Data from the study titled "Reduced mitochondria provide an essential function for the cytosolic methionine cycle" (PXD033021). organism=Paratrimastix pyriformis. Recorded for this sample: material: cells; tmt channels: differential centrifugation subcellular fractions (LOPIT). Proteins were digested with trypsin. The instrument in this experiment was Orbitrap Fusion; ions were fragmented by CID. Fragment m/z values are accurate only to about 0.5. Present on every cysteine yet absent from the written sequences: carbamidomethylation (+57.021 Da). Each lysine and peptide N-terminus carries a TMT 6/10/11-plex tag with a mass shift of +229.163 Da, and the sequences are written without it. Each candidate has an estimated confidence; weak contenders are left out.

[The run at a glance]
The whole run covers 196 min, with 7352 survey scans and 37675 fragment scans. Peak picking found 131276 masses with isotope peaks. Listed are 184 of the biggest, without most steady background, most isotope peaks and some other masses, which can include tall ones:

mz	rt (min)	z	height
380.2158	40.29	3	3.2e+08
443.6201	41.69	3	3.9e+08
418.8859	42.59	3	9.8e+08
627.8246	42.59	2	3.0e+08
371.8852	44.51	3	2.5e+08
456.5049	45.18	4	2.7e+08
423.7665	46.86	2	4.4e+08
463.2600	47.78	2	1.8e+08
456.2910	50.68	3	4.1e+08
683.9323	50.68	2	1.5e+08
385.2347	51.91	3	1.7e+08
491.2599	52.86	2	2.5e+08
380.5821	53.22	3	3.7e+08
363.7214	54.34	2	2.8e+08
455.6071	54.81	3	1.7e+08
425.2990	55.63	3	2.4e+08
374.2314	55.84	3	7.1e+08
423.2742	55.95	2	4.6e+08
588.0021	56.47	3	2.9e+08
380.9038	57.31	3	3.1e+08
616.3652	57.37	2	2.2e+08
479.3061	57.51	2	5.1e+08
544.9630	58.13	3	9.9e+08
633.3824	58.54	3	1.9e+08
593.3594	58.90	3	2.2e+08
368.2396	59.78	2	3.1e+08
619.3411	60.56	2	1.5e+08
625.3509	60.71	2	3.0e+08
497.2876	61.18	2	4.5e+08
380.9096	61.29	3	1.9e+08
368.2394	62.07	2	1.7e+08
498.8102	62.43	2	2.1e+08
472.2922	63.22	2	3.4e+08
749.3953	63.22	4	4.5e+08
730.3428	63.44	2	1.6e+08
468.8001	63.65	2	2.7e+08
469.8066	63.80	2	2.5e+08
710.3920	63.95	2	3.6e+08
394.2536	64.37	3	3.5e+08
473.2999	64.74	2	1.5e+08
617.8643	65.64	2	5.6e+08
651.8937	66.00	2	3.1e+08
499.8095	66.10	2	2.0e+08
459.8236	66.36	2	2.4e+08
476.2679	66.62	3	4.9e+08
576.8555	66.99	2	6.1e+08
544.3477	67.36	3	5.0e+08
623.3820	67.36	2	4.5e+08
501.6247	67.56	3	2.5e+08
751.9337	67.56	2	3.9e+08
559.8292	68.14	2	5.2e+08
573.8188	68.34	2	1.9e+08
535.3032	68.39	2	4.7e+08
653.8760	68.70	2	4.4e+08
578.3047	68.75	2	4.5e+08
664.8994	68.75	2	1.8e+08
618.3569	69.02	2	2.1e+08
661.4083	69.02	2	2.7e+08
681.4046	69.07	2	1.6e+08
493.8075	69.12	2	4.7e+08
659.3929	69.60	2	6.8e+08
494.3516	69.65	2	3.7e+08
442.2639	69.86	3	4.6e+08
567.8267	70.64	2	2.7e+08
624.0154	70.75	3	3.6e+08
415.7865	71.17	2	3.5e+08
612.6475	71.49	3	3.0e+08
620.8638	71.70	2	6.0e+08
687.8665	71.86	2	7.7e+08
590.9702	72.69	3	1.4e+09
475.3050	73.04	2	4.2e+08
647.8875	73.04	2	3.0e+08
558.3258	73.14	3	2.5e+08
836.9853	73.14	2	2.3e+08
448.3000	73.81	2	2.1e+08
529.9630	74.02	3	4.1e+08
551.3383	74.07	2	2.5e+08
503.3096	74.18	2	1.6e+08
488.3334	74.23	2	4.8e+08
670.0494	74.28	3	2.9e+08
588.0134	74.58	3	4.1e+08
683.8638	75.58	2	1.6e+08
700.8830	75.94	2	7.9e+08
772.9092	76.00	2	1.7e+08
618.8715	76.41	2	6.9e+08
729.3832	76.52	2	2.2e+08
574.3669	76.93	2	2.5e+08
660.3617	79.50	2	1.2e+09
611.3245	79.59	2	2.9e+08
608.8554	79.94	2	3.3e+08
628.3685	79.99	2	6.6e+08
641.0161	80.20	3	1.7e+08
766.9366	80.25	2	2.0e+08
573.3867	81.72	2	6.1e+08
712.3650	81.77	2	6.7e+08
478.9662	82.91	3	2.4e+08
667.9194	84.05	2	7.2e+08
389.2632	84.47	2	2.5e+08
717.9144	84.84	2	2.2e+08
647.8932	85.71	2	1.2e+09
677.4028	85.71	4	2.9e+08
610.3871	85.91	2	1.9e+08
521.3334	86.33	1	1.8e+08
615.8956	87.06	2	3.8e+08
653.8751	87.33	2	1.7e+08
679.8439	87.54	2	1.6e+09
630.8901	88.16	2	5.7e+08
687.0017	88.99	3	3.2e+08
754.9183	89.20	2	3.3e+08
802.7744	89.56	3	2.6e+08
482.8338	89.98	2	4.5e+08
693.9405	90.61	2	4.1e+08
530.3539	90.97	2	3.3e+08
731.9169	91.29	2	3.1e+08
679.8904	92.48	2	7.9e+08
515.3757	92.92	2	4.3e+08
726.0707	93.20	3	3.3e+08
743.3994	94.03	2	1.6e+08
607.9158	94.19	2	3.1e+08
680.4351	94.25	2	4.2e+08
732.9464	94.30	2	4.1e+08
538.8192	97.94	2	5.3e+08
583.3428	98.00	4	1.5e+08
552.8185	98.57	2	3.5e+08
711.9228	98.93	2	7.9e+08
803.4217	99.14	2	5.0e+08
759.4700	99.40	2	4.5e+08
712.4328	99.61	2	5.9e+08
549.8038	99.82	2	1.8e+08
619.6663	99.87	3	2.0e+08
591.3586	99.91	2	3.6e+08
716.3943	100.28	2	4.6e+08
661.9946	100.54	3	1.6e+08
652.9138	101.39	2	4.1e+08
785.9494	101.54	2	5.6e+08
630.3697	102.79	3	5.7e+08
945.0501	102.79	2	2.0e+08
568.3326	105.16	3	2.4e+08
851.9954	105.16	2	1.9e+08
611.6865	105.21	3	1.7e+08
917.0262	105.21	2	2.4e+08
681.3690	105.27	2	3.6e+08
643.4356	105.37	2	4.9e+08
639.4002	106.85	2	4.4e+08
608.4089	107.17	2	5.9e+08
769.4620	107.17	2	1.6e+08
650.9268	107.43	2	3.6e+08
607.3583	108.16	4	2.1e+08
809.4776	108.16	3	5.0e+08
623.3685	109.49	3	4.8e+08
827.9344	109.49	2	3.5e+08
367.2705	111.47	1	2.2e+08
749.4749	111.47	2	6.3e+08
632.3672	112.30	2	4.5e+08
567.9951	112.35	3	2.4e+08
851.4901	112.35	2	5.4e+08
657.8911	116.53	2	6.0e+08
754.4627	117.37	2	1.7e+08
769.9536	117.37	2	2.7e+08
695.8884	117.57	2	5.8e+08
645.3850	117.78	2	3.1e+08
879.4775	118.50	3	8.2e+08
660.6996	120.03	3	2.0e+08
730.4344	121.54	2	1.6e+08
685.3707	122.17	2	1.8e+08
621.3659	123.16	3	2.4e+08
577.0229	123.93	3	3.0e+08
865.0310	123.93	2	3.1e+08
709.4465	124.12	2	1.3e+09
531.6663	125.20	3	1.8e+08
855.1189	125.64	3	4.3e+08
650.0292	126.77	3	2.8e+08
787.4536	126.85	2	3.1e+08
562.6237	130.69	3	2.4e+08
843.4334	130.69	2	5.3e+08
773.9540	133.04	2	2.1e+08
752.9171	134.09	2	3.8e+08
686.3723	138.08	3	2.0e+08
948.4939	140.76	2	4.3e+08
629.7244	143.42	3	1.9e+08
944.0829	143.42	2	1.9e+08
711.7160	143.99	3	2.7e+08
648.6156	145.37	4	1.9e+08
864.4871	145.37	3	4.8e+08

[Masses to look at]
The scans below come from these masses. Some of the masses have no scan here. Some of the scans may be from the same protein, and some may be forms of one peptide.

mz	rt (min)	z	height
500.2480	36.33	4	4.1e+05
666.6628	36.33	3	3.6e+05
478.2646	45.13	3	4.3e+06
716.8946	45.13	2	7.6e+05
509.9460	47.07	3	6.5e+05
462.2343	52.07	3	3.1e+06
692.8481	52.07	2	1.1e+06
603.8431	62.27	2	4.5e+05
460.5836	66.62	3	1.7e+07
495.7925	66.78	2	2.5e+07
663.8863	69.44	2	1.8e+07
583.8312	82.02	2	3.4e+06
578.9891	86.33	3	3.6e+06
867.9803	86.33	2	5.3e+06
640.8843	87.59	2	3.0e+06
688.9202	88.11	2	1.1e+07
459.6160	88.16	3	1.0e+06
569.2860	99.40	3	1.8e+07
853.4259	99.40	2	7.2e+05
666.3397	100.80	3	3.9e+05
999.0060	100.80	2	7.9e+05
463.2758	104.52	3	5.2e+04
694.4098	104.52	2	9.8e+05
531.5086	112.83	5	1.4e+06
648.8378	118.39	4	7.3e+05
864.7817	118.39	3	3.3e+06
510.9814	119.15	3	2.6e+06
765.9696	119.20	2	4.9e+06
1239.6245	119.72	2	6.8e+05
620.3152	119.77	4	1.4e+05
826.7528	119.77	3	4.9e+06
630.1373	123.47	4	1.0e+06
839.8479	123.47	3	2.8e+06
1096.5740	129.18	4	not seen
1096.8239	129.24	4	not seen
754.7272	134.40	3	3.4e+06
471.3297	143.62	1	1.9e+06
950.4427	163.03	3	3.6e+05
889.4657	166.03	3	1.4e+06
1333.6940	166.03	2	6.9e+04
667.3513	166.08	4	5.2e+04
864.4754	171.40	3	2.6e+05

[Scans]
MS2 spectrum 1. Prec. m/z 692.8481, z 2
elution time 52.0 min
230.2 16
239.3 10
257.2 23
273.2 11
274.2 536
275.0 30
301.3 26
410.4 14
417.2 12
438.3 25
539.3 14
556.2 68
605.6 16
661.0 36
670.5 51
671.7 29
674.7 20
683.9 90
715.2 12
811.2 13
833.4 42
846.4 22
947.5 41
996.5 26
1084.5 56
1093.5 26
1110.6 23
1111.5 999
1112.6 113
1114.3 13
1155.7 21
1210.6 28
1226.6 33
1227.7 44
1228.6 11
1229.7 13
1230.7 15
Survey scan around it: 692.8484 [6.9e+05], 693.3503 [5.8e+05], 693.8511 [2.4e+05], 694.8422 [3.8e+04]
Best match: AHTMYYDVR, very high
Source protein: Niemann-Pick type protein 1B (PAPYR_1949, A0ABQ8UVJ2)
Peak identities:
| m/z | ion |
|---|---|
| 1111.5 | b7 |
| 274.2 | y2 |
| 1112.6 | b7 isotope |
| 683.9 | parent-H2O^2+ |
| 1084.5 | y8 |
| 670.5 | b4 |
| 833.4 | b5 |
| 947.5 | y7 |
| 671.7 | b4 isotope |
| 1210.6 | b8 |
| 1093.5 | b7-H2O |
| 996.5 | b6 |
| 301.3 | b1 |
| 438.3 | b2 |
| 257.2 | y2-NH3 |
| 846.4 | y6 |
| 273.2 | a1 |

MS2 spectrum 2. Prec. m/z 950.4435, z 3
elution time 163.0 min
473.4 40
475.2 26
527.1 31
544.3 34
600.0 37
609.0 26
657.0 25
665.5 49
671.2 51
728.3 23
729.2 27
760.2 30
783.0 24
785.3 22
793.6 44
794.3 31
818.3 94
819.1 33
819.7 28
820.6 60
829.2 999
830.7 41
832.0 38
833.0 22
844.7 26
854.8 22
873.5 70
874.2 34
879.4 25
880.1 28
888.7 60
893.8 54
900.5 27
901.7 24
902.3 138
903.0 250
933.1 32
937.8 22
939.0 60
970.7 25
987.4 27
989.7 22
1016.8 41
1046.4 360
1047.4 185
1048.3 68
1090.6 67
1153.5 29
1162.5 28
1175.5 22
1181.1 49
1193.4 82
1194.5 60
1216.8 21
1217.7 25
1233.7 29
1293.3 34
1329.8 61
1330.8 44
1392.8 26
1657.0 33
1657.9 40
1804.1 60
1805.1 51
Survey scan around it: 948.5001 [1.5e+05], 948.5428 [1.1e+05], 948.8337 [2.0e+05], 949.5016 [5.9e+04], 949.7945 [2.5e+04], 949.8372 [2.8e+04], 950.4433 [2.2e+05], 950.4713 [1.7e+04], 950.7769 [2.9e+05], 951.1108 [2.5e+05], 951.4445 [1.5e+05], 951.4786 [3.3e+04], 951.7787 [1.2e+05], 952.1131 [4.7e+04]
Best match: SQVDTLNTQIQQAFPMFGSCTSC, very high
Source protein: Niemann-Pick type protein 1B (PAPYR_1949, A0ABQ8UVJ2)
Peak identities:
| m/z | ion |
|---|---|
| 829.2 | b13^2+ |
| 1046.4 | y9 |
| 1047.4 | y9 isotope |
| 902.3 | b14^2+ |
| 818.3 | y7 |
| 1193.4 | y10 |
| 873.5 | b6 |
| 1329.8 | b10 |
| 1194.5 | y10 isotope |
| 671.2 | y6 |
| 793.6 | b12^2+ |
| 1330.8 | b10 isotope |
| 544.3 | b3 |
| 819.1 | y7 isotope |
| 527.1 | y4 |
| 987.4 | b7 |
| 1216.8 | b9 |

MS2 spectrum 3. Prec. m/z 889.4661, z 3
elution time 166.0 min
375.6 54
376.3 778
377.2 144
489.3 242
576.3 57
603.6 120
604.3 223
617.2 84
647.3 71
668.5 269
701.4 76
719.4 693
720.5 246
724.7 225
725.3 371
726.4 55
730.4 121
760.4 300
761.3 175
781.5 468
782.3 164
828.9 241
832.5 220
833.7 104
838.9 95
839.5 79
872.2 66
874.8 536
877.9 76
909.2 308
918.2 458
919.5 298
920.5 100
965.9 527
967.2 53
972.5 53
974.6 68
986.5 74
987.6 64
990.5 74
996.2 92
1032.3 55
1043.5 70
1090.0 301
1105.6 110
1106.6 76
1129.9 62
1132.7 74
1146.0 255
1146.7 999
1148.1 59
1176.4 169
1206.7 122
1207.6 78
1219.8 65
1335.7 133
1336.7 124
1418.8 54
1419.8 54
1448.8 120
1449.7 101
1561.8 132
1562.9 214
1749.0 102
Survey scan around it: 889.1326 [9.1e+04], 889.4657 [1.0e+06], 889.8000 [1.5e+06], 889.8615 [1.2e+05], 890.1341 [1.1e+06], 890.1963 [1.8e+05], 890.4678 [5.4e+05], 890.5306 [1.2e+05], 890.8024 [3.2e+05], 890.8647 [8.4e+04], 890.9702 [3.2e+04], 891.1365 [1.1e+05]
Best match: AWCLPEGYEIIDASLDDIK, very high
Source protein: Spindle pole body protein - Sad1p (PAPYR_6251, A0ABQ8UN08)
Peak identities:
| m/z | ion |
|---|---|
| 376.3 | y1 |
| 719.4 | y4 |
| 874.8 | b13^2+ |
| 781.5 | b11^2+ |
| 918.2 | b14^2+ |
| 725.3 | b10^2+ |
| 909.2 | b14-H2O^2+ |
| 1090.0 | b17^2+ |
| 760.4 | b4 |
| 919.5 | y6 |
| 668.5 | b9^2+ |
| 1146.0 | b18^2+ |
| 720.5 | y4 isotope |
| 489.3 | y2 |
| 604.3 | y3 |
| 832.5 | y5 |
| 761.3 | b4 isotope |
| 377.2 | y1 isotope |
| 1335.7 | b9 |
| 1561.8 | b11 |
| 1336.7 | b9 isotope |
| 1448.8 | b10 |
| 1105.6 | y8 |
| 1449.7 | b10 isotope |
| 920.5 | y6 isotope |
| 838.9 | b12^2+ |
| 701.4 | y4-H2O |
| 1106.6 | y8 isotope |
| 990.5 | y7 |
| 986.5 | b6 |
| 647.3 | b3 |
| 1043.5 | b7 |
| 974.6 | b15^2+ |
| 1032.3 | b16^2+ |
| 972.5 | y7-H2O |

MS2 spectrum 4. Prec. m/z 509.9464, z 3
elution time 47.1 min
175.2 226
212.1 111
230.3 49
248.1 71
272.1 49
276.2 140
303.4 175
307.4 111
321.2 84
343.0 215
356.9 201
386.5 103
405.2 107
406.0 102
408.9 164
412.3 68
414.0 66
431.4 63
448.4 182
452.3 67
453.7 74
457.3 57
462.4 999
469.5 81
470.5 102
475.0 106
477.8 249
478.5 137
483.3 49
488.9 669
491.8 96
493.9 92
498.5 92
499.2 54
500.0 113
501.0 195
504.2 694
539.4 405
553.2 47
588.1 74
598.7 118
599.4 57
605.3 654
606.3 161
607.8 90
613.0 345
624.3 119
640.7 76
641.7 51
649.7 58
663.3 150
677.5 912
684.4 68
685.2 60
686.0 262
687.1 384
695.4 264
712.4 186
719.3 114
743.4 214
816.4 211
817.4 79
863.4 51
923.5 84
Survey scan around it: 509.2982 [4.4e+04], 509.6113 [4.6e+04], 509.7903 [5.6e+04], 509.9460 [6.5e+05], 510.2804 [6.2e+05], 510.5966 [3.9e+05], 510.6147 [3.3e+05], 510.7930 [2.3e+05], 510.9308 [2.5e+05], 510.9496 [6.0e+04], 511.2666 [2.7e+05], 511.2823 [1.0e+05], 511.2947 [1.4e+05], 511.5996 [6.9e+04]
Best match: RPSAAPNPGFER, very high
Source protein: protein-tyrosine-phosphatase (PAPYR_3613, A0ABQ8UM15)
Peak identities:
| m/z | ion |
|---|---|
| 462.4 | b7^2+ |
| 677.5 | b11^2+ |
| 504.2 | parent-H2O^3+ |
| 605.3 | y5 |
| 539.4 | b9^2+ |
| 613.0 | b10^2+ |
| 695.4 | b5-NH3 |
| 175.2 | y1 |
| 816.4 | y7 |
| 356.9 | b5^2+ |
| 712.4 | b5 |
| 303.4 | y5^2+ |
| 408.9 | y7^2+ |
| 606.3 | y5 isotope |
| 624.3 | b4-NH3 |
| 719.3 | y6 |
| 405.2 | b6^2+ |
| 321.2 | b4^2+ |
| 923.5 | b7 |
| 817.4 | y7 isotope |
| 684.4 | a5 |
| 483.3 | b2 |

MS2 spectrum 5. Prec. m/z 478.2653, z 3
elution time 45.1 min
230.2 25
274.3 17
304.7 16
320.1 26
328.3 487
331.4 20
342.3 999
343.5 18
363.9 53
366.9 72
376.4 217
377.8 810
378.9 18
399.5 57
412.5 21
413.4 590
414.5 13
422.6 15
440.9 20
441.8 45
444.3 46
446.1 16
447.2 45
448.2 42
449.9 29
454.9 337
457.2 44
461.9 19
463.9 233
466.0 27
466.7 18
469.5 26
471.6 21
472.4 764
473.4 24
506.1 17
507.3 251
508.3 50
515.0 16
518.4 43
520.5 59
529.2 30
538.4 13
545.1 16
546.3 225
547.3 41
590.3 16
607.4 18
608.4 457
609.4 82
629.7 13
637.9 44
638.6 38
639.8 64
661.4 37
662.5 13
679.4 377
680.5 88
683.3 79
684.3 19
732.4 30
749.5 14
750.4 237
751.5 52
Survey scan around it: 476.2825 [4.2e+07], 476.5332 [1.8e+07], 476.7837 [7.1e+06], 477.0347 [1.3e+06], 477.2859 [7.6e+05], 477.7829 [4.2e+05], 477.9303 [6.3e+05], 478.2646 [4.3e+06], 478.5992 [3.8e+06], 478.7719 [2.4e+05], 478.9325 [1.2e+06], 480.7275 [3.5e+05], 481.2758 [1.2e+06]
Best match: GCVHAATMK, very high
Source protein: TatD-related DNase (PAPYR_7304, A0ABQ8UGM0)
Peak identities:
| m/z | ion |
|---|---|
| 342.3 | b4^2+ |
| 377.8 | b5^2+ |
| 472.4 | parent-H2O^3+ |
| 413.4 | b6^2+ |
| 608.4 | y3 |
| 679.4 | y4 |
| 454.9 | b7-H2O^2+ |
| 507.3 | y2 |
| 750.4 | y5 |
| 463.9 | b7^2+ |
| 546.3 | b3 |
| 680.5 | y4 isotope |
| 609.4 | y3 isotope |
| 683.3 | b4 |
| 751.5 | y5 isotope |
| 508.3 | y2 isotope |
| 444.3 | y6^2+ |
| 447.2 | b2 |
| 547.3 | b3 isotope |
| 661.4 | y4-H2O |
| 732.4 | y5-H2O |
| 684.3 | b4 isotope |
| 662.5 | y4-H2O isotope |

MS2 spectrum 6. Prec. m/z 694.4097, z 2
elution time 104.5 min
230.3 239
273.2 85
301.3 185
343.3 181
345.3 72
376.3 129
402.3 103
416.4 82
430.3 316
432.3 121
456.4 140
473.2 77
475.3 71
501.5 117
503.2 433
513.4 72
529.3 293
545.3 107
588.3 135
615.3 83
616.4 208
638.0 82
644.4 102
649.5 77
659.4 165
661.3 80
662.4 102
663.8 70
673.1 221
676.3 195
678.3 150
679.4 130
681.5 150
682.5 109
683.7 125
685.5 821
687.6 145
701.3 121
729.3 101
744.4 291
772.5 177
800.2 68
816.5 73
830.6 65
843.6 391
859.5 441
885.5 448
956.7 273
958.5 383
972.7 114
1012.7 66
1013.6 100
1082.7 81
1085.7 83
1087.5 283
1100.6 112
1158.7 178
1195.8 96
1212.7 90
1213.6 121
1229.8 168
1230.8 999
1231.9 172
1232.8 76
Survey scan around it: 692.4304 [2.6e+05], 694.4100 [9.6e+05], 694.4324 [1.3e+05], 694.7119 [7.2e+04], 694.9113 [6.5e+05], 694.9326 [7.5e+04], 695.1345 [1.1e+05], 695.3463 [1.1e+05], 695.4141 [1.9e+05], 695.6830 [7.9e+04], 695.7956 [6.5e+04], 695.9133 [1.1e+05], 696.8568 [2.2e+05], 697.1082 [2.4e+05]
Best match: AEVSQVLGSLR, very high
Source protein: Uncharacterized protein (PAPYR_5601, A0ABQ8UK89)
Peak identities:
| m/z | ion |
|---|---|
| 685.5 | parent-H2O^2+ |
| 859.5 | y8 |
| 843.6 | b6 |
| 958.5 | y9 |
| 430.3 | b2 |
| 529.3 | b3 |
| 744.4 | b5 |
| 1087.5 | y10 |
| 956.7 | b7 |
| 616.4 | b4 |
| 301.3 | b1 |
| 772.5 | y7 |
| 588.3 | a4 |
| 1213.6 | b10 |
| 432.3 | y4 |
| 501.5 | a3 |
| 1100.6 | b9 |
| 545.3 | y5 |
| 402.3 | a2 |
| 644.4 | y6 |
| 1013.6 | b8 |
| 1195.8 | b10-H2O |
| 273.2 | a1 or y5^2+ |
| 1082.7 | b9-H2O |

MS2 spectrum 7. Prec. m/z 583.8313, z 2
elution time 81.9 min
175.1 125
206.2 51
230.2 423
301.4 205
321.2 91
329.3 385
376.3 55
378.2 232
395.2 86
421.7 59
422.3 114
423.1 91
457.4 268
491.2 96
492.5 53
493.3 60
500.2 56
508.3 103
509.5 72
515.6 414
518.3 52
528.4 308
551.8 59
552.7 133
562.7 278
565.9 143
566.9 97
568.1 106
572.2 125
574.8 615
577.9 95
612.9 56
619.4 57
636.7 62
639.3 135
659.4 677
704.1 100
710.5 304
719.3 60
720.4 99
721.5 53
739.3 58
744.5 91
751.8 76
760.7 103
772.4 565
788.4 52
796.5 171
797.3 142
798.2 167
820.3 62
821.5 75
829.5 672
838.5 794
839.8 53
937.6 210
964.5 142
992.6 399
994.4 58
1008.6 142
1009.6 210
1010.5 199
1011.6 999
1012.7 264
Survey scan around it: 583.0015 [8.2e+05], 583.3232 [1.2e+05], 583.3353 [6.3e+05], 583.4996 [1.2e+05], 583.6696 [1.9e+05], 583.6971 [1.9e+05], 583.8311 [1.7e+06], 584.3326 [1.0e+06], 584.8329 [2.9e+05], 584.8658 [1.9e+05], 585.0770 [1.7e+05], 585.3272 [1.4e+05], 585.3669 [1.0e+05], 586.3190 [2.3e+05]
Best match: VQAMIGYR, very high
Source protein: 26S proteasome regulatory subunit 7 (PAPYR_10543, A0ABQ8U9I3)
Peak identities:
| m/z | ion |
|---|---|
| 838.5 | y7 |
| 659.4 | b4 |
| 829.5 | b6 |
| 574.8 | parent-H2O^2+ |
| 772.4 | b5 |
| 992.6 | b7 |
| 329.3 | b1 |
| 528.4 | b3 |
| 710.5 | y6 |
| 457.4 | b2 |
| 378.2 | y3-NH3 |
| 301.4 | a1 |
| 639.3 | y5 |
| 175.1 | y1 |
| 508.3 | y4 |
| 321.2 | y2-NH3 |
| 744.5 | a5 |
| 395.2 | y3 |
| 821.5 | y7-NH3 |

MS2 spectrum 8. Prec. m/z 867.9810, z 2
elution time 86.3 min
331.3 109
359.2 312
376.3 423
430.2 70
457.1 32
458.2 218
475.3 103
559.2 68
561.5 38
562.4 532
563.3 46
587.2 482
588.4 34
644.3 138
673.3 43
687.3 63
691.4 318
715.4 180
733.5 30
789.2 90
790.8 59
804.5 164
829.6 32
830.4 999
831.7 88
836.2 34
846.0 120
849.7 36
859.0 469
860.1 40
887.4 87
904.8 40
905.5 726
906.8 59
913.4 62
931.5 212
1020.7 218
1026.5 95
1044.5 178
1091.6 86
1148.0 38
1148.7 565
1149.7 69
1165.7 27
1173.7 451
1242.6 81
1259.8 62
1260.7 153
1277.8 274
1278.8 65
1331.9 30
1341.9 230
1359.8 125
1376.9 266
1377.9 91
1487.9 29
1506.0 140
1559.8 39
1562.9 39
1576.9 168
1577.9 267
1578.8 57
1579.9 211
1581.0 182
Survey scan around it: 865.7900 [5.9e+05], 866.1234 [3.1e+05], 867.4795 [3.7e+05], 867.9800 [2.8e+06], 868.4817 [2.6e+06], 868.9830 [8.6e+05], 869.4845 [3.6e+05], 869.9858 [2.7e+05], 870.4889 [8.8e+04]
Best match: EVEGADTIESVK, very high
Source protein: Ubiquitin-60S ribosomal protein L40 (PAPYR_2168, A0ABQ8UVH7)
Peak identities:
| m/z | ion |
|---|---|
| 830.4 | b6 |
| 905.5 | y6 |
| 1148.7 | y9 |
| 562.4 | y3 |
| 587.2 | b3 |
| 859.0 | parent-H2O^2+ |
| 1173.7 | b9 |
| 376.3 | y1 |
| 691.4 | y4 |
| 359.2 | b1 |
| 1277.8 | y10 |
| 1376.9 | y11 |
| 1020.7 | y7 |
| 458.2 | b2 |
| 931.5 | b7 |
| 715.4 | b5 |
| 1044.5 | b8 |
| 804.5 | y5 |
| 1260.7 | b10 |
| 644.3 | b4 |
| 1359.8 | b11 or y11-NH3 |
| 331.3 | a1 |
| 475.3 | y2 |
| 1026.5 | b8-H2O |
| 1377.9 | y11 isotope |
| 887.4 | y6-H2O |
| 1091.6 | y8 |
| 1242.6 | b10-H2O |
| 430.2 | a2 |
| 1149.7 | y9 isotope |
| 559.2 | a3 |
| 1278.8 | y10 isotope |
| 687.3 | a5 |
| 913.4 | b7-H2O |
| 1259.8 | y10-H2O |
| 563.3 | y3 isotope |
| 673.3 | y4-H2O |
| 588.4 | b3 isotope |

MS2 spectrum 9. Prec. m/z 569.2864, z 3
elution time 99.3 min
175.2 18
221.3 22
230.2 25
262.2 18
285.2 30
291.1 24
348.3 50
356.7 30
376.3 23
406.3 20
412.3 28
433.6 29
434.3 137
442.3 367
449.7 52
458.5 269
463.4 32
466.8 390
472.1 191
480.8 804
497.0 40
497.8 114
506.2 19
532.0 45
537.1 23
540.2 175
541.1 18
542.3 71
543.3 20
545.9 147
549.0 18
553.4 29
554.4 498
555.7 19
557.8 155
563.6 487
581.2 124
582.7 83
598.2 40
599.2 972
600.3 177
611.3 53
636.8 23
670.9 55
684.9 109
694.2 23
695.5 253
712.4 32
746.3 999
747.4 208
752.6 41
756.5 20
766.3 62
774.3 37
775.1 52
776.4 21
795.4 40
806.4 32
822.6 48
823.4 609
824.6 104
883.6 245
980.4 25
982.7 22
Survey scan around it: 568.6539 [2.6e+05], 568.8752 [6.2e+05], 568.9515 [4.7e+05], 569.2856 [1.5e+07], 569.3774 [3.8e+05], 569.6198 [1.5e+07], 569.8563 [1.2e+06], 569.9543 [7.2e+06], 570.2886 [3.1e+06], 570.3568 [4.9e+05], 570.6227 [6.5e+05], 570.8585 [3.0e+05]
Best match: GFFNQHFGGFYR, very high
Source protein: Niemann-Pick type protein 1B (PAPYR_1949, A0ABQ8UVJ2)
Peak identities:
| m/z | ion |
|---|---|
| 746.3 | y6 |
| 599.2 | y5 |
| 480.8 | b6^2+ |
| 823.4 | b5 |
| 554.4 | b7^2+ |
| 442.3 | y7^2+ |
| 695.5 | b4 |
| 883.6 | y7 |
| 747.4 | y6 isotope |
| 472.1 | b6-H2O^2+ or b6-NH3^2+ |
| 600.3 | y5 isotope |
| 434.3 | b2 |
| 581.2 | b3 or y5-H2O |
| 684.9 | b10^2+ |
| 824.6 | b5 isotope |
| 582.7 | b8^2+ |
| 542.3 | y4 |
| 611.3 | b9^2+ |
| 806.4 | b5-NH3 |
| 553.4 | a3 |
| 636.8 | y10^2+ |
| 406.3 | a2 |
| 543.3 | y4 isotope |
| 175.2 | y1 |

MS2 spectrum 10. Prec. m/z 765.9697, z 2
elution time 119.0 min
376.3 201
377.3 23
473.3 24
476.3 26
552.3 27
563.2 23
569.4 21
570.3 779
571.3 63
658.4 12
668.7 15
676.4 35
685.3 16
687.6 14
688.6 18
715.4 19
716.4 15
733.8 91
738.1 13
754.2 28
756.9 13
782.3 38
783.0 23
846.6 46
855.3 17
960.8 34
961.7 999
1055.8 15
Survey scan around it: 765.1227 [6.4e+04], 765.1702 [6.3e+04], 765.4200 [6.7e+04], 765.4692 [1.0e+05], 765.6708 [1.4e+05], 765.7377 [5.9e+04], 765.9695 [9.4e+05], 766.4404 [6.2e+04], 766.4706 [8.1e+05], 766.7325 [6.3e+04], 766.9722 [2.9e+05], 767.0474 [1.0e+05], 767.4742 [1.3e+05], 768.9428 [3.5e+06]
Best match: FVSLGIDPPK, very high
Source protein: 26S proteasome regulatory subunit 7 (PAPYR_10543, A0ABQ8U9I3)
Peak identities:
| m/z | ion |
|---|---|
| 961.7 | b7 |
| 570.3 | y3 |
| 376.3 | y1 |
| 733.8 | b5 |
| 571.3 | y3 isotope |
| 846.6 | b6 |
| 676.4 | b4 |
| 552.3 | y3-H2O |
| 476.3 | b2 |
| 473.3 | y2 |
| 563.2 | b3 |

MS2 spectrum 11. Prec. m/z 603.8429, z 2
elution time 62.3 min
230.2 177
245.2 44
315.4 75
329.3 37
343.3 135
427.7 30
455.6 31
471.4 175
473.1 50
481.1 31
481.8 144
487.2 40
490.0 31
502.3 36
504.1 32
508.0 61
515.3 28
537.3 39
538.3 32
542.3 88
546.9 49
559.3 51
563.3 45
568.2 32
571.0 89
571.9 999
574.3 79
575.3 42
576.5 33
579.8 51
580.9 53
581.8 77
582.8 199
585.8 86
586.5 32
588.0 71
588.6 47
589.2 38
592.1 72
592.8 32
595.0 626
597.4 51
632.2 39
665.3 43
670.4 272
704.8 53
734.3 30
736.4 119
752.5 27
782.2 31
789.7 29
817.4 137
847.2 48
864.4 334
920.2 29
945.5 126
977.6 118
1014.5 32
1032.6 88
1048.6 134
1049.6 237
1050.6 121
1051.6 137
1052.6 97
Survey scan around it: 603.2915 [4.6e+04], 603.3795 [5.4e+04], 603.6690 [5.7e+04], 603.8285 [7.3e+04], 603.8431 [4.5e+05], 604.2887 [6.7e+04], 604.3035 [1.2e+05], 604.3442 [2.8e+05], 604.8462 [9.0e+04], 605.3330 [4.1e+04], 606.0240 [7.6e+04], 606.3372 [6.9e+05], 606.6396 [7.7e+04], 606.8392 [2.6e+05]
Best match: IQAQFQSR, very high
Source protein: Uncharacterized protein (PAPYR_6523, A0ABQ8UJG2)
Peak identities:
| m/z | ion |
|---|---|
| 595.0 | parent-H2O^2+ |
| 864.4 | y7 |
| 670.4 | b4 |
| 471.4 | b2 |
| 817.4 | b5 |
| 343.3 | b1 |
| 945.5 | b6 |
| 736.4 | y6 |
| 542.3 | b3 |
| 1032.6 | b7 |
| 315.4 | a1 |
| 245.2 | y2-NH3 |
| 665.3 | y5 |
| 537.3 | y4 |
| 1014.5 | b7-H2O |

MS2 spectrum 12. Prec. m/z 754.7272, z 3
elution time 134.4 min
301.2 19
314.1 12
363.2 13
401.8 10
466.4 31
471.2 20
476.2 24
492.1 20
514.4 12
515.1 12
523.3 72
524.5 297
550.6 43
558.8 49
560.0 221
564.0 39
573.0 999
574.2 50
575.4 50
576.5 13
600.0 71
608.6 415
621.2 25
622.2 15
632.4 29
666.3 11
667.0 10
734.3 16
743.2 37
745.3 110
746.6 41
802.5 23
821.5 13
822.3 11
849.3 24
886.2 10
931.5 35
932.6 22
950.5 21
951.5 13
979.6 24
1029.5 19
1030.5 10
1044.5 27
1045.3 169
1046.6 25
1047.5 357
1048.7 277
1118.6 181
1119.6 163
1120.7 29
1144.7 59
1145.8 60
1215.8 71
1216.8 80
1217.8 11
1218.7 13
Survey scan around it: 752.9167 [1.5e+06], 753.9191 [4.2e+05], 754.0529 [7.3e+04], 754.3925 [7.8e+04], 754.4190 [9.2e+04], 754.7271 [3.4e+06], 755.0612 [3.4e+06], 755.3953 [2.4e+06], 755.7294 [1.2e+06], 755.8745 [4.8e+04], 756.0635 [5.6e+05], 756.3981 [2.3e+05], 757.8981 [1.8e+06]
Best match: FVVGLGENVAPTDIEEGMR, very high
Source protein: 26S proteasome regulatory subunit 7 (PAPYR_10543, A0ABQ8U9I3)
Peak identities:
| m/z | ion |
|---|---|
| 573.0 | b9^2+ |
| 608.6 | b10^2+ |
| 1047.5 | y9 |
| 524.5 | y9^2+ |
| 560.0 | y10^2+ |
| 1118.6 | y10 |
| 745.3 | b5 |
| 1215.8 | b10 |
| 1144.7 | b9 |
| 564.0 | b9-H2O^2+ |
| 931.5 | b7 |
| 632.4 | b4 |
| 1044.5 | b18^2+ |
| 621.2 | y5 |
| 476.2 | b2 |
| 849.3 | y7 |
| 802.5 | b6 |
| 932.6 | b7 isotope |

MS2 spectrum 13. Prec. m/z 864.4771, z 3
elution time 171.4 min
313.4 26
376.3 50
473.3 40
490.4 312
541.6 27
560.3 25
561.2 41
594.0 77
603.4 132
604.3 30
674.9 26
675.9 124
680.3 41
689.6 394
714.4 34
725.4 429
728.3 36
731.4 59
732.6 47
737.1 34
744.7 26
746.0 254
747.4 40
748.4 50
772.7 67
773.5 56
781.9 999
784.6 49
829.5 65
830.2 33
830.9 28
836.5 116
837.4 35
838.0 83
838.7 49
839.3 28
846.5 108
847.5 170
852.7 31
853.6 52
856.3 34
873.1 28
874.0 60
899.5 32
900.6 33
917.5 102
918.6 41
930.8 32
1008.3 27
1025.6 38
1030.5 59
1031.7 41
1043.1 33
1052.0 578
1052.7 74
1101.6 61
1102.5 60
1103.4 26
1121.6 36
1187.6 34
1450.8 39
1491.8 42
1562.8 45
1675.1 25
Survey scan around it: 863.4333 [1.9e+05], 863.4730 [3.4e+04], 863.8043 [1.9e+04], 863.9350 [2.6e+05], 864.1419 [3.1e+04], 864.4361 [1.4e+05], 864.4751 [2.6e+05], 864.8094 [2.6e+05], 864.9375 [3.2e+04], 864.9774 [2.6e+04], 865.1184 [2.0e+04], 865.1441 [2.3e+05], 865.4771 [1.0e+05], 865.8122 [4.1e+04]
Best match: QSDYIN[Deamidated]GLANAIALADQLNK, high
Source protein: Niemann-Pick type protein 1B (PAPYR_1949, A0ABQ8UVJ2)
Peak identities:
| m/z | ion |
|---|---|
| 781.9 | b13^2+ |
| 1052.0 | b18^2+ |
| 689.6 | b11^2+ |
| 490.4 | y2 |
| 746.0 | b12^2+ |
| 603.4 | y3 |
| 836.5 | b5 |
| 846.5 | y5 |
| 917.5 | y6 |
| 838.0 | b14^2+ |
| 1101.6 | y8 |
| 731.4 | y4 |
| 1030.5 | y7 |
| 376.3 | y1 |
| 1031.7 | y7 isotope |
| 918.6 | y6 isotope |
| 680.3 | b11-H2O^2+ |
| 473.3 | y2-NH3 |
| 1121.6 | b8 |
| 837.4 | b5 isotope |
| 714.4 | y4-NH3 |
| 899.5 | y6-H2O |
| 604.3 | y3 isotope |
| 560.3 | b3 |

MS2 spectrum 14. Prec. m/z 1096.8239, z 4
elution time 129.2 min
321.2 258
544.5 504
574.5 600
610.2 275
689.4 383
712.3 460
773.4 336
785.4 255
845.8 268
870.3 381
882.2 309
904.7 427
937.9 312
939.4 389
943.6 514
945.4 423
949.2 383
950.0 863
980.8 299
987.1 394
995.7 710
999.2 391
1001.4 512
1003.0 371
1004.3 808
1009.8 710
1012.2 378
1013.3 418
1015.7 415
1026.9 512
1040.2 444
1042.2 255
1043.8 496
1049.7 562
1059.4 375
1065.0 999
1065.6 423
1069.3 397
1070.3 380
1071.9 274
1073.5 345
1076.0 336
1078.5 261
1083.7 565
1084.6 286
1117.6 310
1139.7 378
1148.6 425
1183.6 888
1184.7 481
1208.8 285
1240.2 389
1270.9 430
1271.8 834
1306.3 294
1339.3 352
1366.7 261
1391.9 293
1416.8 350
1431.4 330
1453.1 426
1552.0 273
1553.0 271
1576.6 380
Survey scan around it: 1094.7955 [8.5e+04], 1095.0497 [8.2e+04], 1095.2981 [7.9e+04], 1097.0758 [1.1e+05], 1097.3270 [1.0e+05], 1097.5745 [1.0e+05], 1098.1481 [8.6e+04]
Best match: DGAAPAPSLGSTIIAHTIDAPDVDREQEQDPLLADPTK via the M+1 peak, moderate
Source protein: Niemann-Pick type protein 1B (PAPYR_1949, A0ABQ8UVJ2), if the peptide is right
Peak identities:
| m/z | ion |
|---|---|
| 1183.6 | y19^2+ |
| 1009.8 | b19^2+ or b9 |
| 574.5 | y3 |
| 1083.7 | y8 |
| 544.5 | b4 |
| 712.3 | b6 |
| 1270.9 | b35^3+ |
| 689.4 | y4 |
| 1416.8 | y23^2+ |
| 1391.9 | b26-H2O^2+ |
| 1084.6 | y8 isotope |
| 1208.8 | b33^3+ |
| 1552.0 | b15 |
| 1553.0 | b15 isotope |
| 321.2 | b5^2+ |
| 1042.2 | y16^2+ |

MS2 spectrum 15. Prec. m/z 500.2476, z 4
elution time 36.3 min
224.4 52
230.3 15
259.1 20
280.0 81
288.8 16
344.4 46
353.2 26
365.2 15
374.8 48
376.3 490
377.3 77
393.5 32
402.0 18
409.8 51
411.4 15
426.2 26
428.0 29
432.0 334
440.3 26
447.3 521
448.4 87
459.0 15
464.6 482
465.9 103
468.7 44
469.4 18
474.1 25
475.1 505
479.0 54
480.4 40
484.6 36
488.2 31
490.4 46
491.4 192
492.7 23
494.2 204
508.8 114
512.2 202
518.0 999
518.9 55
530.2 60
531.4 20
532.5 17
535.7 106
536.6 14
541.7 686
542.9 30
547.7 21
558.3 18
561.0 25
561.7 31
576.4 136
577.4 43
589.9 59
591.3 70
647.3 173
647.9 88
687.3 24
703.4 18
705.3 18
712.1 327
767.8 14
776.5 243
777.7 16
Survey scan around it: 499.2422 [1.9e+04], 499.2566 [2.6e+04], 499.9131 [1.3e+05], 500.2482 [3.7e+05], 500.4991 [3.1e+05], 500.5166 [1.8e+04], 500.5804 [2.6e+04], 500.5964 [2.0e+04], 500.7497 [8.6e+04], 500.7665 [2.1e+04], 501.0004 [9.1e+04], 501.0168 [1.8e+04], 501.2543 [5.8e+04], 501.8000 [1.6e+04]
Best match: YHPDHNQGDEEAK, high
Source protein: Molecular chaperone DnaJ (PAPYR_762, A0ABQ8UUE5)
Peak identities:
| m/z | ion |
|---|---|
| 518.0 | b11^3+ |
| 541.7 | b12^3+ |
| 447.3 | y2 |
| 475.1 | b10^3+ |
| 376.3 | y1 |
| 432.0 | b9^3+ |
| 712.1 | b10^2+ |
| 776.5 | b11^2+ |
| 494.2 | y7-H2O^2+ |
| 512.2 | b2-H2O or b11-H2O^3+ |
| 647.3 | b9^2+ |
| 576.4 | y3 |
| 448.4 | y2 isotope |
| 377.3 | y1 isotope |
| 530.2 | b2 |
| 589.9 | b8^2+ |
| 577.4 | y3 isotope |
| 531.4 | b2 isotope |

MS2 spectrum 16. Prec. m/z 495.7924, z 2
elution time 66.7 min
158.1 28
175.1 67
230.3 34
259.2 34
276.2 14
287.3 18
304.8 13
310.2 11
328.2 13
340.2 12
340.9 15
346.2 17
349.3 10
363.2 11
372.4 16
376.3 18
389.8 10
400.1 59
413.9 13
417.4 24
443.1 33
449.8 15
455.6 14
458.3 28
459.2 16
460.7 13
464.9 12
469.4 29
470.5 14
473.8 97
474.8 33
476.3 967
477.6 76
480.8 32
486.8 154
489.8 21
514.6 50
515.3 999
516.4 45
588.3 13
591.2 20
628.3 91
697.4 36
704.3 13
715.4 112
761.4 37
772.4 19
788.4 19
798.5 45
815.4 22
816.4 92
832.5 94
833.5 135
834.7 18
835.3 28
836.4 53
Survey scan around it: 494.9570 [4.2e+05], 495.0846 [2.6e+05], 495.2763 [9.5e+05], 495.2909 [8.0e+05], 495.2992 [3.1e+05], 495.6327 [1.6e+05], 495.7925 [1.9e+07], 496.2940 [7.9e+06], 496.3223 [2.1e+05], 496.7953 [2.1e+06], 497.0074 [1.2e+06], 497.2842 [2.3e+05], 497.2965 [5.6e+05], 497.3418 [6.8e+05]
Best match: GLDLSTR, very high
Source protein: Niemann-Pick type protein 1B (PAPYR_1949, A0ABQ8UVJ2)
Peak identities:
| m/z | ion |
|---|---|
| 515.3 | b3 |
| 476.3 | y4 |
| 486.8 | parent-H2O^2+ |
| 715.4 | b5 |
| 816.4 | b6 |
| 628.3 | b4 |
| 175.1 | y1 |
| 516.4 | b3 isotope |
| 798.5 | b6-H2O |
| 697.4 | b5-H2O |
| 458.3 | y4-H2O |
| 158.1 | y1-NH3 |
| 591.2 | y5 |

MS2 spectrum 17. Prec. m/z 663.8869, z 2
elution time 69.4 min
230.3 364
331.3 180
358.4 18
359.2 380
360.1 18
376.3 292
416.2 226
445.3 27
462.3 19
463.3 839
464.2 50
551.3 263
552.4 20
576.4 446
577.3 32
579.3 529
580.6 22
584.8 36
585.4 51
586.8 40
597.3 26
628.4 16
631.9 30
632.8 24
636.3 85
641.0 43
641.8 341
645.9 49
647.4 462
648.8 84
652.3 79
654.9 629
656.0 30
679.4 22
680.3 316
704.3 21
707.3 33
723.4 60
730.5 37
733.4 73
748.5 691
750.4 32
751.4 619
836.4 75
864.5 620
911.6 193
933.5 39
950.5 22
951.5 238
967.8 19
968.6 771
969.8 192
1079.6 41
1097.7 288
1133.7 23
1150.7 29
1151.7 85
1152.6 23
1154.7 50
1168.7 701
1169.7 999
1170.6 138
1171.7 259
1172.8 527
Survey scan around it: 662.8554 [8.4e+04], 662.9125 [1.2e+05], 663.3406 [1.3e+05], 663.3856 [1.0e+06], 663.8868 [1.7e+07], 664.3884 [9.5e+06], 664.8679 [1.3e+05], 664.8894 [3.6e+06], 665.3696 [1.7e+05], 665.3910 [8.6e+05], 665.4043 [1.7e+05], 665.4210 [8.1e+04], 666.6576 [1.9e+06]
Best match: EGYTAISK, very high
Source protein: Niemann-Pick type protein 1B (PAPYR_1949, A0ABQ8UVJ2)
Peak identities:
| m/z | ion |
|---|---|
| 463.3 | y2 |
| 968.6 | y7 |
| 748.5 | y5 |
| 654.9 | parent-H2O^2+ |
| 864.5 | b6 |
| 751.4 | b5 |
| 579.3 | b3 |
| 647.4 | y4 |
| 576.4 | y3 |
| 359.2 | b1 |
| 680.3 | b4 |
| 376.3 | y1 |
| 551.3 | a3 |
| 951.5 | b7 |
| 416.2 | b2 |
| 911.6 | y6 |
| 969.8 | y7 isotope |
| 331.3 | a1 |
| 652.3 | a4 |
| 836.4 | a6 |
| 733.4 | b5-H2O |
| 723.4 | a5 |
| 464.2 | y2 isotope |
| 933.5 | b7-H2O |
| 730.5 | y5-H2O |
| 577.3 | y3 isotope |
| 445.3 | y2-H2O |
| 950.5 | y7-H2O |
| 360.1 | b1 isotope |

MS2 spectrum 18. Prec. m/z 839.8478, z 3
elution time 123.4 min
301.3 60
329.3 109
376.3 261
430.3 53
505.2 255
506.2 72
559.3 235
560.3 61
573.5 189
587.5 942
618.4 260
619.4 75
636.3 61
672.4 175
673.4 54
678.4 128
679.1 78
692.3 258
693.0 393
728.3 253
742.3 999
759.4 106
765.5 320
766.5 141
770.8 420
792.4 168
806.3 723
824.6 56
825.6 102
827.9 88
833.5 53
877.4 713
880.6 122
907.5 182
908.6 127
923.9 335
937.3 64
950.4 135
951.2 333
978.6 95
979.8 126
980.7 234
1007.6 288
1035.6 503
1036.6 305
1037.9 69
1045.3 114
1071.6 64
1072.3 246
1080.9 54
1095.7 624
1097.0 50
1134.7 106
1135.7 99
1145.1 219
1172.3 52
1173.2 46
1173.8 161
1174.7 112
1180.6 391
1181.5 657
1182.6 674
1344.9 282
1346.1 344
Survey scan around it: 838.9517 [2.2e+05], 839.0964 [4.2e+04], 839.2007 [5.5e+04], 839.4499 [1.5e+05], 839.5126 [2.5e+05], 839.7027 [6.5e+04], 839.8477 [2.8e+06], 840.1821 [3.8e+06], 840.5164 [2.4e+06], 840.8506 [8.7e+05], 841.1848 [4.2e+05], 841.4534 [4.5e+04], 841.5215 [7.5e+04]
Best match: VTEISGKPLVGAAAFIEK, very high
Source protein: TatD-related DNase (PAPYR_7304, A0ABQ8UGM0)
Peak identities:
| m/z | ion |
|---|---|
| 742.3 | b10^2+ |
| 587.5 | b7^2+ |
| 806.3 | b12^2+ |
| 877.4 | b14^2+ |
| 1035.6 | y8 |
| 770.8 | b11^2+ |
| 923.9 | y14^2+ |
| 765.5 | y4 |
| 1036.6 | y8 isotope |
| 1007.6 | b16^2+ |
| 1344.9 | y11 |
| 376.3 | y1 |
| 618.4 | y3 |
| 692.3 | b9^2+ |
| 505.2 | y2 |
| 559.3 | b3 |
| 907.5 | y6 |
| 672.4 | b4 |
| 1173.8 | b7 |
| 766.5 | y4 isotope |
| 950.4 | b15^2+ |
| 908.6 | y6 isotope |
| 1174.7 | b7 isotope |
| 329.3 | b1 |
| 759.4 | b5 |
| 1134.7 | y9 |
| 978.6 | y7 |
| 619.4 | y3 isotope |
| 506.2 | y2 isotope |
| 1071.6 | b17^2+ |
| 560.3 | b3 isotope |
| 301.3 | a1 |
| 673.4 | b4 isotope |
| 430.3 | b2 |

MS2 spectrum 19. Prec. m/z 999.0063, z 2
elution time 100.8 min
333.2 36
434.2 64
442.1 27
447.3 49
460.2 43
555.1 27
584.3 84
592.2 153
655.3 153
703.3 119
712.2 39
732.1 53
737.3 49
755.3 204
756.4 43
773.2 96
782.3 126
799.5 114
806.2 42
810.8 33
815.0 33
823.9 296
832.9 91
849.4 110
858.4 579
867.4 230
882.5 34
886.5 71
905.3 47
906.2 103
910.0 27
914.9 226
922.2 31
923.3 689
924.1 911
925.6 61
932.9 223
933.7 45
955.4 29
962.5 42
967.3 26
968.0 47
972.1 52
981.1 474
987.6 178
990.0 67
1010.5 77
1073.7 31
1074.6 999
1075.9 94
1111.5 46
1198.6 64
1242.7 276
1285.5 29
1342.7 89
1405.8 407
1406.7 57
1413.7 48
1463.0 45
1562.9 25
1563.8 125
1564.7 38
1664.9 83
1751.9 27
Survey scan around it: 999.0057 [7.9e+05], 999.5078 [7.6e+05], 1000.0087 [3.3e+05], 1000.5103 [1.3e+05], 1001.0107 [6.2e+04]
Best match: GPSLAGSSTSPAYGTTSLN, very high
Source protein: Niemann-Pick type protein 1B (PAPYR_1949, A0ABQ8UVJ2)
Peak identities:
| m/z | ion |
|---|---|
| 1074.6 | b10 |
| 923.3 | y9 |
| 858.4 | a8 |
| 1405.8 | b13 |
| 1242.7 | b12 |
| 755.3 | y7 |
| 987.6 | b9 |
| 592.2 | y6 |
| 655.3 | b5 |
| 1563.8 | b15 |
| 799.5 | b7 |
| 1342.7 | y14 |
| 584.3 | b4 |
| 1664.9 | b16 |
| 1010.5 | y10 |
| 886.5 | b8 |
| 990.0 | parent-H2O^2+ |
| 434.2 | y4 |
| 1198.6 | y12 |
| 1406.7 | b13 isotope |
| 737.3 | y7-H2O |
| 1413.7 | y15 |
| 1111.5 | y11 |
| 1463.0 | b14 |
| 756.4 | y7 isotope |
| 1564.7 | b15 isotope |
| 333.2 | y3 |
| 1285.5 | y13 |
| 1751.9 | b17 |

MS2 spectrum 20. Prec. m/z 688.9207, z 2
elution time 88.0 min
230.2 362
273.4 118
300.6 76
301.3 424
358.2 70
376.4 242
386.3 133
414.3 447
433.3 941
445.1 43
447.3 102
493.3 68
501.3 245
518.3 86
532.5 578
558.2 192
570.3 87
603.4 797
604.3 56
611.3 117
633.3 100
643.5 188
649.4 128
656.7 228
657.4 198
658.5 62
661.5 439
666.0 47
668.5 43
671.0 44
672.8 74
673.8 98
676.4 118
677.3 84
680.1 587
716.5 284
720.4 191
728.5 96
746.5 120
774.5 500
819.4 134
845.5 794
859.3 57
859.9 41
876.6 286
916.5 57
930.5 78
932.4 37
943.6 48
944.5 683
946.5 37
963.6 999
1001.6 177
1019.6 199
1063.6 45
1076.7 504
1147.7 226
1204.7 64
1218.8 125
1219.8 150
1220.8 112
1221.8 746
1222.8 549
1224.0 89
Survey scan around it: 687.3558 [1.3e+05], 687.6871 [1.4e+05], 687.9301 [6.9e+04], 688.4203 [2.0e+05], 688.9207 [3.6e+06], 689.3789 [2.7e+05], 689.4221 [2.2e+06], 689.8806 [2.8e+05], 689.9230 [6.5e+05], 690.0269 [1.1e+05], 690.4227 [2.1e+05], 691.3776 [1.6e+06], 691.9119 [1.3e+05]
Best match: AISCIAVGK, very high
Source protein: Serine-threonine kinase receptor-associated protein (PAPYR_8523, A0ABQ8UG32)
Peak identities:
| m/z | ion |
|---|---|
| 963.6 | y7 |
| 433.3 | y2 |
| 603.4 | y4 |
| 845.5 | b6 |
| 944.5 | b7 |
| 680.1 | parent-H2O^2+ |
| 532.5 | y3 |
| 1076.7 | y8 |
| 774.5 | b5 |
| 414.3 | b2 |
| 661.5 | b4 |
| 301.3 | b1 |
| 876.6 | y6 |
| 716.5 | y5 |
| 501.3 | b3 |
| 376.4 | y1 |
| 643.5 | b4-H2O |
| 1001.6 | b8 |
| 386.3 | a2 |
| 746.5 | a5 |
| 273.4 | a1 |
| 358.2 | y1-H2O |
| 916.5 | a7 |
| 604.3 | y4 isotope |
| 946.5 | y7-NH3 |

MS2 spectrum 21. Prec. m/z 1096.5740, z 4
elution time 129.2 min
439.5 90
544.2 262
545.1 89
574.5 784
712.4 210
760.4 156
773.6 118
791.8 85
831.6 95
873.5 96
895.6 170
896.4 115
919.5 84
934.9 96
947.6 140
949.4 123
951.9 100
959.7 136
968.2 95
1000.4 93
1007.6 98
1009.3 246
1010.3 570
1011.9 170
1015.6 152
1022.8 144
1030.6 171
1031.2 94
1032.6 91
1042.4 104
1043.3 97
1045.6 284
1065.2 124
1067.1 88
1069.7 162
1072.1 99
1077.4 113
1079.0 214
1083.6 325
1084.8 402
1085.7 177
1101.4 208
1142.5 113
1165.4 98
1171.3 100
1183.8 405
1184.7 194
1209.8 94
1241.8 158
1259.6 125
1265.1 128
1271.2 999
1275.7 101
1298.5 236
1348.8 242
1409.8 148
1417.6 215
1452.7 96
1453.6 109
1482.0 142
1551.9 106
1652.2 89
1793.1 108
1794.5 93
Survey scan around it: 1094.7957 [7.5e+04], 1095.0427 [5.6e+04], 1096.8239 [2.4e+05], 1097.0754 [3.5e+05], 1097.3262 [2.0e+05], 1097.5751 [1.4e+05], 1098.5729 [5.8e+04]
Best match: DGAAPAPSLGSTIIAHTIDAPDVDREQEQDPLLADPTK, high
Source protein: Niemann-Pick type protein 1B (PAPYR_1949, A0ABQ8UVJ2)
Peak identities:
| m/z | ion |
|---|---|
| 574.5 | y3 |
| 1183.8 | y19^2+ |
| 1084.8 | b21-H2O^2+ |
| 1083.6 | y8 |
| 544.2 | b4 |
| 712.4 | b6 |
| 895.6 | b17^2+ |
| 760.4 | y5 |
| 896.4 | b8 |
| 1551.9 | b15 |
| 951.9 | b18^2+ |
| 873.5 | y6 |
| 1452.7 | y24^2+ |
| 545.1 | b4 isotope |

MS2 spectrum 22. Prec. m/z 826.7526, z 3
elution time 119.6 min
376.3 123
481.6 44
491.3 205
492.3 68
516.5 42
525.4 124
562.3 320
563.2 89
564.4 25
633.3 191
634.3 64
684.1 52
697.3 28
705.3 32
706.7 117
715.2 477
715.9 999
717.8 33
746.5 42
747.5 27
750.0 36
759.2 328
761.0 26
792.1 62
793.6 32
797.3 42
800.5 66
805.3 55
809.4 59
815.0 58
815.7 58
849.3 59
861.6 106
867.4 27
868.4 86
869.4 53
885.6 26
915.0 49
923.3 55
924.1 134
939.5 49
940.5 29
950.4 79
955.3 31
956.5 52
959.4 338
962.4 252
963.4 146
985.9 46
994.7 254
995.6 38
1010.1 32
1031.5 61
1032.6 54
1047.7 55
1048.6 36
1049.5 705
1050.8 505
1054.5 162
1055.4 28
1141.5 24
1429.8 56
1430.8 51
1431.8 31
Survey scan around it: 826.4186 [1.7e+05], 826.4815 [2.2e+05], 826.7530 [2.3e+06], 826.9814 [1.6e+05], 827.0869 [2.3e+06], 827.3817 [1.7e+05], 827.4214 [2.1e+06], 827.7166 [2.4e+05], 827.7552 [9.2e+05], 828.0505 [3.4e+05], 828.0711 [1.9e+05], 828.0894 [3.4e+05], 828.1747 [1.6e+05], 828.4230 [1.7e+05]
Best match: DSDTGSGLSPPSTWDLAADK, very high
Source protein: 26S proteasome regulatory subunit 7 (PAPYR_10543, A0ABQ8U9I3)
Peak identities:
| m/z | ion |
|---|---|
| 1049.5 | b9 |
| 715.2 | y11^2+ |
| 959.4 | b17^2+ |
| 759.2 | y12^2+ |
| 562.3 | y3 |
| 994.7 | b18^2+ |
| 962.4 | b8 |
| 491.3 | y2 |
| 633.3 | y4 |
| 963.4 | b8 isotope |
| 525.4 | b9^2+ |
| 376.3 | y1 |
| 861.6 | y6 |
| 563.2 | y3 isotope |
| 492.3 | y2 isotope |
| 634.3 | y4 isotope |
| 1031.5 | b9-H2O |
| 849.3 | b7 |
| 809.4 | b14^2+ |
| 1429.8 | y11 |
| 1047.7 | y7 |
| 1430.8 | y11 isotope |
| 746.5 | y5 |
| 1048.6 | y7 isotope |
| 705.3 | b5 |

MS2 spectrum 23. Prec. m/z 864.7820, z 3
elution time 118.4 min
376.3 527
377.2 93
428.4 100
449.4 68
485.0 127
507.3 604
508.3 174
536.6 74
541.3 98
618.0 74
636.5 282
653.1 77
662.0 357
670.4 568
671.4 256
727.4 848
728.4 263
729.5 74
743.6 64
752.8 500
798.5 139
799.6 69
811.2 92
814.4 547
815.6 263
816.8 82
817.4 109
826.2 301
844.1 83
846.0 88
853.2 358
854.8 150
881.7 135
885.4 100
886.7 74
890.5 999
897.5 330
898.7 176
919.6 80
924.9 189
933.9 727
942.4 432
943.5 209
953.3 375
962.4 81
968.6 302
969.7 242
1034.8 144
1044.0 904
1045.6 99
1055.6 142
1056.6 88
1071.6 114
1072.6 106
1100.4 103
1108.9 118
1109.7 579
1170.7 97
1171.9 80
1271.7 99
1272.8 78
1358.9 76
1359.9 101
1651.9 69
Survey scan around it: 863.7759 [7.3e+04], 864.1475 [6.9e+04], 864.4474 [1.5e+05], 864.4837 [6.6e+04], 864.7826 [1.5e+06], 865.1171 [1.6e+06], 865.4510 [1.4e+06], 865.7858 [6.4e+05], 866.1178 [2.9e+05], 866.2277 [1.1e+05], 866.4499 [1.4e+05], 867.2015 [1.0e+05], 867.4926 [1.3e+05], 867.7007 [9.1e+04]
Best match: VVIEQVASDTSYEGASGYMK, very high
Source protein: TatD-related DNase (PAPYR_7304, A0ABQ8UGM0)
Peak identities:
| m/z | ion |
|---|---|
| 1044.0 | b18^2+ |
| 727.4 | y4 |
| 933.9 | b16^2+ |
| 507.3 | y2 |
| 670.4 | b4 or y3 |
| 814.4 | y5 |
| 376.3 | y1 |
| 942.4 | y7 |
| 897.5 | b6 |
| 968.6 | b7 |
| 826.2 | b13^2+ |
| 636.5 | b10^2+ |
| 728.4 | y4 isotope |
| 815.6 | y5 isotope |
| 943.5 | y7 isotope |
| 898.7 | b6 isotope |
| 508.3 | y2 isotope |
| 854.8 | b14^2+ |
| 1034.8 | b18-H2O^2+ |
| 1055.6 | b8 |
| 798.5 | b5 |
| 485.0 | b7^2+ |
| 1108.9 | b19^2+ |
| 1071.6 | y8 |
| 428.4 | b2 |
| 885.4 | y6 |
| 1271.7 | b10 |
| 541.3 | b3 |
| 1170.7 | b9 |
| 377.2 | y1 isotope |
| 1056.6 | b8 isotope |
| 962.4 | y16^2+ or b17^2+ |
| 1272.8 | b10 isotope |
| 1358.9 | b11 |
| 618.0 | y9^2+ |
| 536.6 | y8^2+ |
| 799.6 | b5 isotope |
| 449.4 | b6^2+ |

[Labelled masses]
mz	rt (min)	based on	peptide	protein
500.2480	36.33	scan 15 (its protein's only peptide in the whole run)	YHPDHNQGDEEAK	Molecular chaperone DnaJ (A0ABQ8UUE5) (rests on one peptide)
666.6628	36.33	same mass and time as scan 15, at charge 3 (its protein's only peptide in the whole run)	YHPDHNQGDEEAK	Molecular chaperone DnaJ (A0ABQ8UUE5) (rests on one peptide)
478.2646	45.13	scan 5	GCVHAATMK	TatD-related DNase (A0ABQ8UGM0)
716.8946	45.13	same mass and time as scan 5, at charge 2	GCVHAATMK	TatD-related DNase (A0ABQ8UGM0)
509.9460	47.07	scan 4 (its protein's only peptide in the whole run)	RPSAAPNPGFER	protein-tyrosine-phosphatase (A0ABQ8UM15) (rests on one peptide)
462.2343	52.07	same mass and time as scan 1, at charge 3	AHTMYYDVR	Niemann-Pick type protein 1B (A0ABQ8UVJ2)
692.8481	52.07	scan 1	AHTMYYDVR	Niemann-Pick type protein 1B (A0ABQ8UVJ2)
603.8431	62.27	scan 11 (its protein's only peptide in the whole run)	IQAQFQSR	Uncharacterized protein (A0ABQ8UJG2) (rests on one peptide)
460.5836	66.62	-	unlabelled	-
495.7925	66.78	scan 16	GLDLSTR	Niemann-Pick type protein 1B (A0ABQ8UVJ2)
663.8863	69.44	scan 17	EGYTAISK	Niemann-Pick type protein 1B (A0ABQ8UVJ2)
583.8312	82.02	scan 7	VQAMIGYR	26S proteasome regulatory subunit 7 (A0ABQ8U9I3)
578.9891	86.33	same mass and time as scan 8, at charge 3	EVEGADTIESVK	Ubiquitin-60S ribosomal protein L40 (A0ABQ8UVH7)
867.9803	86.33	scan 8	EVEGADTIESVK	Ubiquitin-60S ribosomal protein L40 (A0ABQ8UVH7)
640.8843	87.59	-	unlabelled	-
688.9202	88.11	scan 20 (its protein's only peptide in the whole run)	AISCIAVGK	Serine-threonine kinase receptor-associated protein (A0ABQ8UG32) (rests on one peptide)
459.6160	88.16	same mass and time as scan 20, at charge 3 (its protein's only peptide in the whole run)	AISCIAVGK	Serine-threonine kinase receptor-associated protein (A0ABQ8UG32) (rests on one peptide)
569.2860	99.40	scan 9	GFFNQHFGGFYR	Niemann-Pick type protein 1B (A0ABQ8UVJ2)
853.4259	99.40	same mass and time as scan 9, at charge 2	GFFNQHFGGFYR	Niemann-Pick type protein 1B (A0ABQ8UVJ2)
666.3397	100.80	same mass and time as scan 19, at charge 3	GPSLAGSSTSPAYGTTSLN	Niemann-Pick type protein 1B (A0ABQ8UVJ2)
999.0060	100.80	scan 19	GPSLAGSSTSPAYGTTSLN	Niemann-Pick type protein 1B (A0ABQ8UVJ2)
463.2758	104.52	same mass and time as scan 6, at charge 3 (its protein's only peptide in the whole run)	AEVSQVLGSLR	Uncharacterized protein (A0ABQ8UK89) (rests on one peptide)
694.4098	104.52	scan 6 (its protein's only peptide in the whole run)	AEVSQVLGSLR	Uncharacterized protein (A0ABQ8UK89) (rests on one peptide)
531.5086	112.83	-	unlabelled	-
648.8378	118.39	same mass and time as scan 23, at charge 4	VVIEQVASDTSYEGASGYMK	TatD-related DNase (A0ABQ8UGM0)
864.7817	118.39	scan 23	VVIEQVASDTSYEGASGYMK	TatD-related DNase (A0ABQ8UGM0)
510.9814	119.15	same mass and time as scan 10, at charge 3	FVSLGIDPPK	26S proteasome regulatory subunit 7 (A0ABQ8U9I3)
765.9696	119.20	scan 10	FVSLGIDPPK	26S proteasome regulatory subunit 7 (A0ABQ8U9I3)
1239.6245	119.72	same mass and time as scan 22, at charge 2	DSDTGSGLSPPSTWDLAADK	26S proteasome regulatory subunit 7 (A0ABQ8U9I3)
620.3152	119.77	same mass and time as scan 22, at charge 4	DSDTGSGLSPPSTWDLAADK	26S proteasome regulatory subunit 7 (A0ABQ8U9I3)
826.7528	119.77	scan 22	DSDTGSGLSPPSTWDLAADK	26S proteasome regulatory subunit 7 (A0ABQ8U9I3)
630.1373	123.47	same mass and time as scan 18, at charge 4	VTEISGKPLVGAAAFIEK	TatD-related DNase (A0ABQ8UGM0)
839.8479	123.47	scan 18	VTEISGKPLVGAAAFIEK	TatD-related DNase (A0ABQ8UGM0)
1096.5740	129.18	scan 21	DGAAPAPSLGSTIIAHTIDAPDVDREQEQDPLLADPTK	Niemann-Pick type protein 1B (A0ABQ8UVJ2)
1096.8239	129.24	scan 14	DGAAPAPSLGSTIIAHTIDAPDVDREQEQDPLLADPTK via the M+1 peak (uncertain)	Niemann-Pick type protein 1B (A0ABQ8UVJ2), if the peptide is right
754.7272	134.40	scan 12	FVVGLGENVAPTDIEEGMR	26S proteasome regulatory subunit 7 (A0ABQ8U9I3)
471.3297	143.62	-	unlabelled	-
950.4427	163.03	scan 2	SQVDTLNTQIQQAFPMFGSCTSC	Niemann-Pick type protein 1B (A0ABQ8UVJ2)
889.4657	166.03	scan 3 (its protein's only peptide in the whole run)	AWCLPEGYEIIDASLDDIK	Spindle pole body protein - Sad1p (A0ABQ8UN08) (rests on one peptide)
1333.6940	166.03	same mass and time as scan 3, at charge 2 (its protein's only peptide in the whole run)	AWCLPEGYEIIDASLDDIK	Spindle pole body protein - Sad1p (A0ABQ8UN08) (rests on one peptide)
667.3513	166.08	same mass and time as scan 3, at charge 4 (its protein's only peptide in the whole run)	AWCLPEGYEIIDASLDDIK	Spindle pole body protein - Sad1p (A0ABQ8UN08) (rests on one peptide)
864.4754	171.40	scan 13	QSDYIN[Deamidated]GLANAIALADQLNK	Niemann-Pick type protein 1B (A0ABQ8UVJ2)

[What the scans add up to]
- Scans 1, 2, 9, 13, 16, 17, 19 and 21: 8 peptides of Niemann-Pick type protein 1B (PAPYR_1949, A0ABQ8UVJ2). These scans cover residues 74-96, 202-210, 380-391, 401-408, 786-823, 913-919, 1069-1088 and 1283-1301 of its 1317 residues. Scan 14 may belong here too.
- Scans 5, 18 and 23: 3 peptides of TatD-related DNase (PAPYR_7304, A0ABQ8UGM0). These scans cover residues 369-397 and 462-479 of its 1110 residues.
- Scans 7, 10, 12 and 22: 4 peptides of 26S proteasome regulatory subunit 7 (PAPYR_10543, A0ABQ8U9I3). These scans cover residues 49-76, 163-181 and 243-252 of its 475 residues.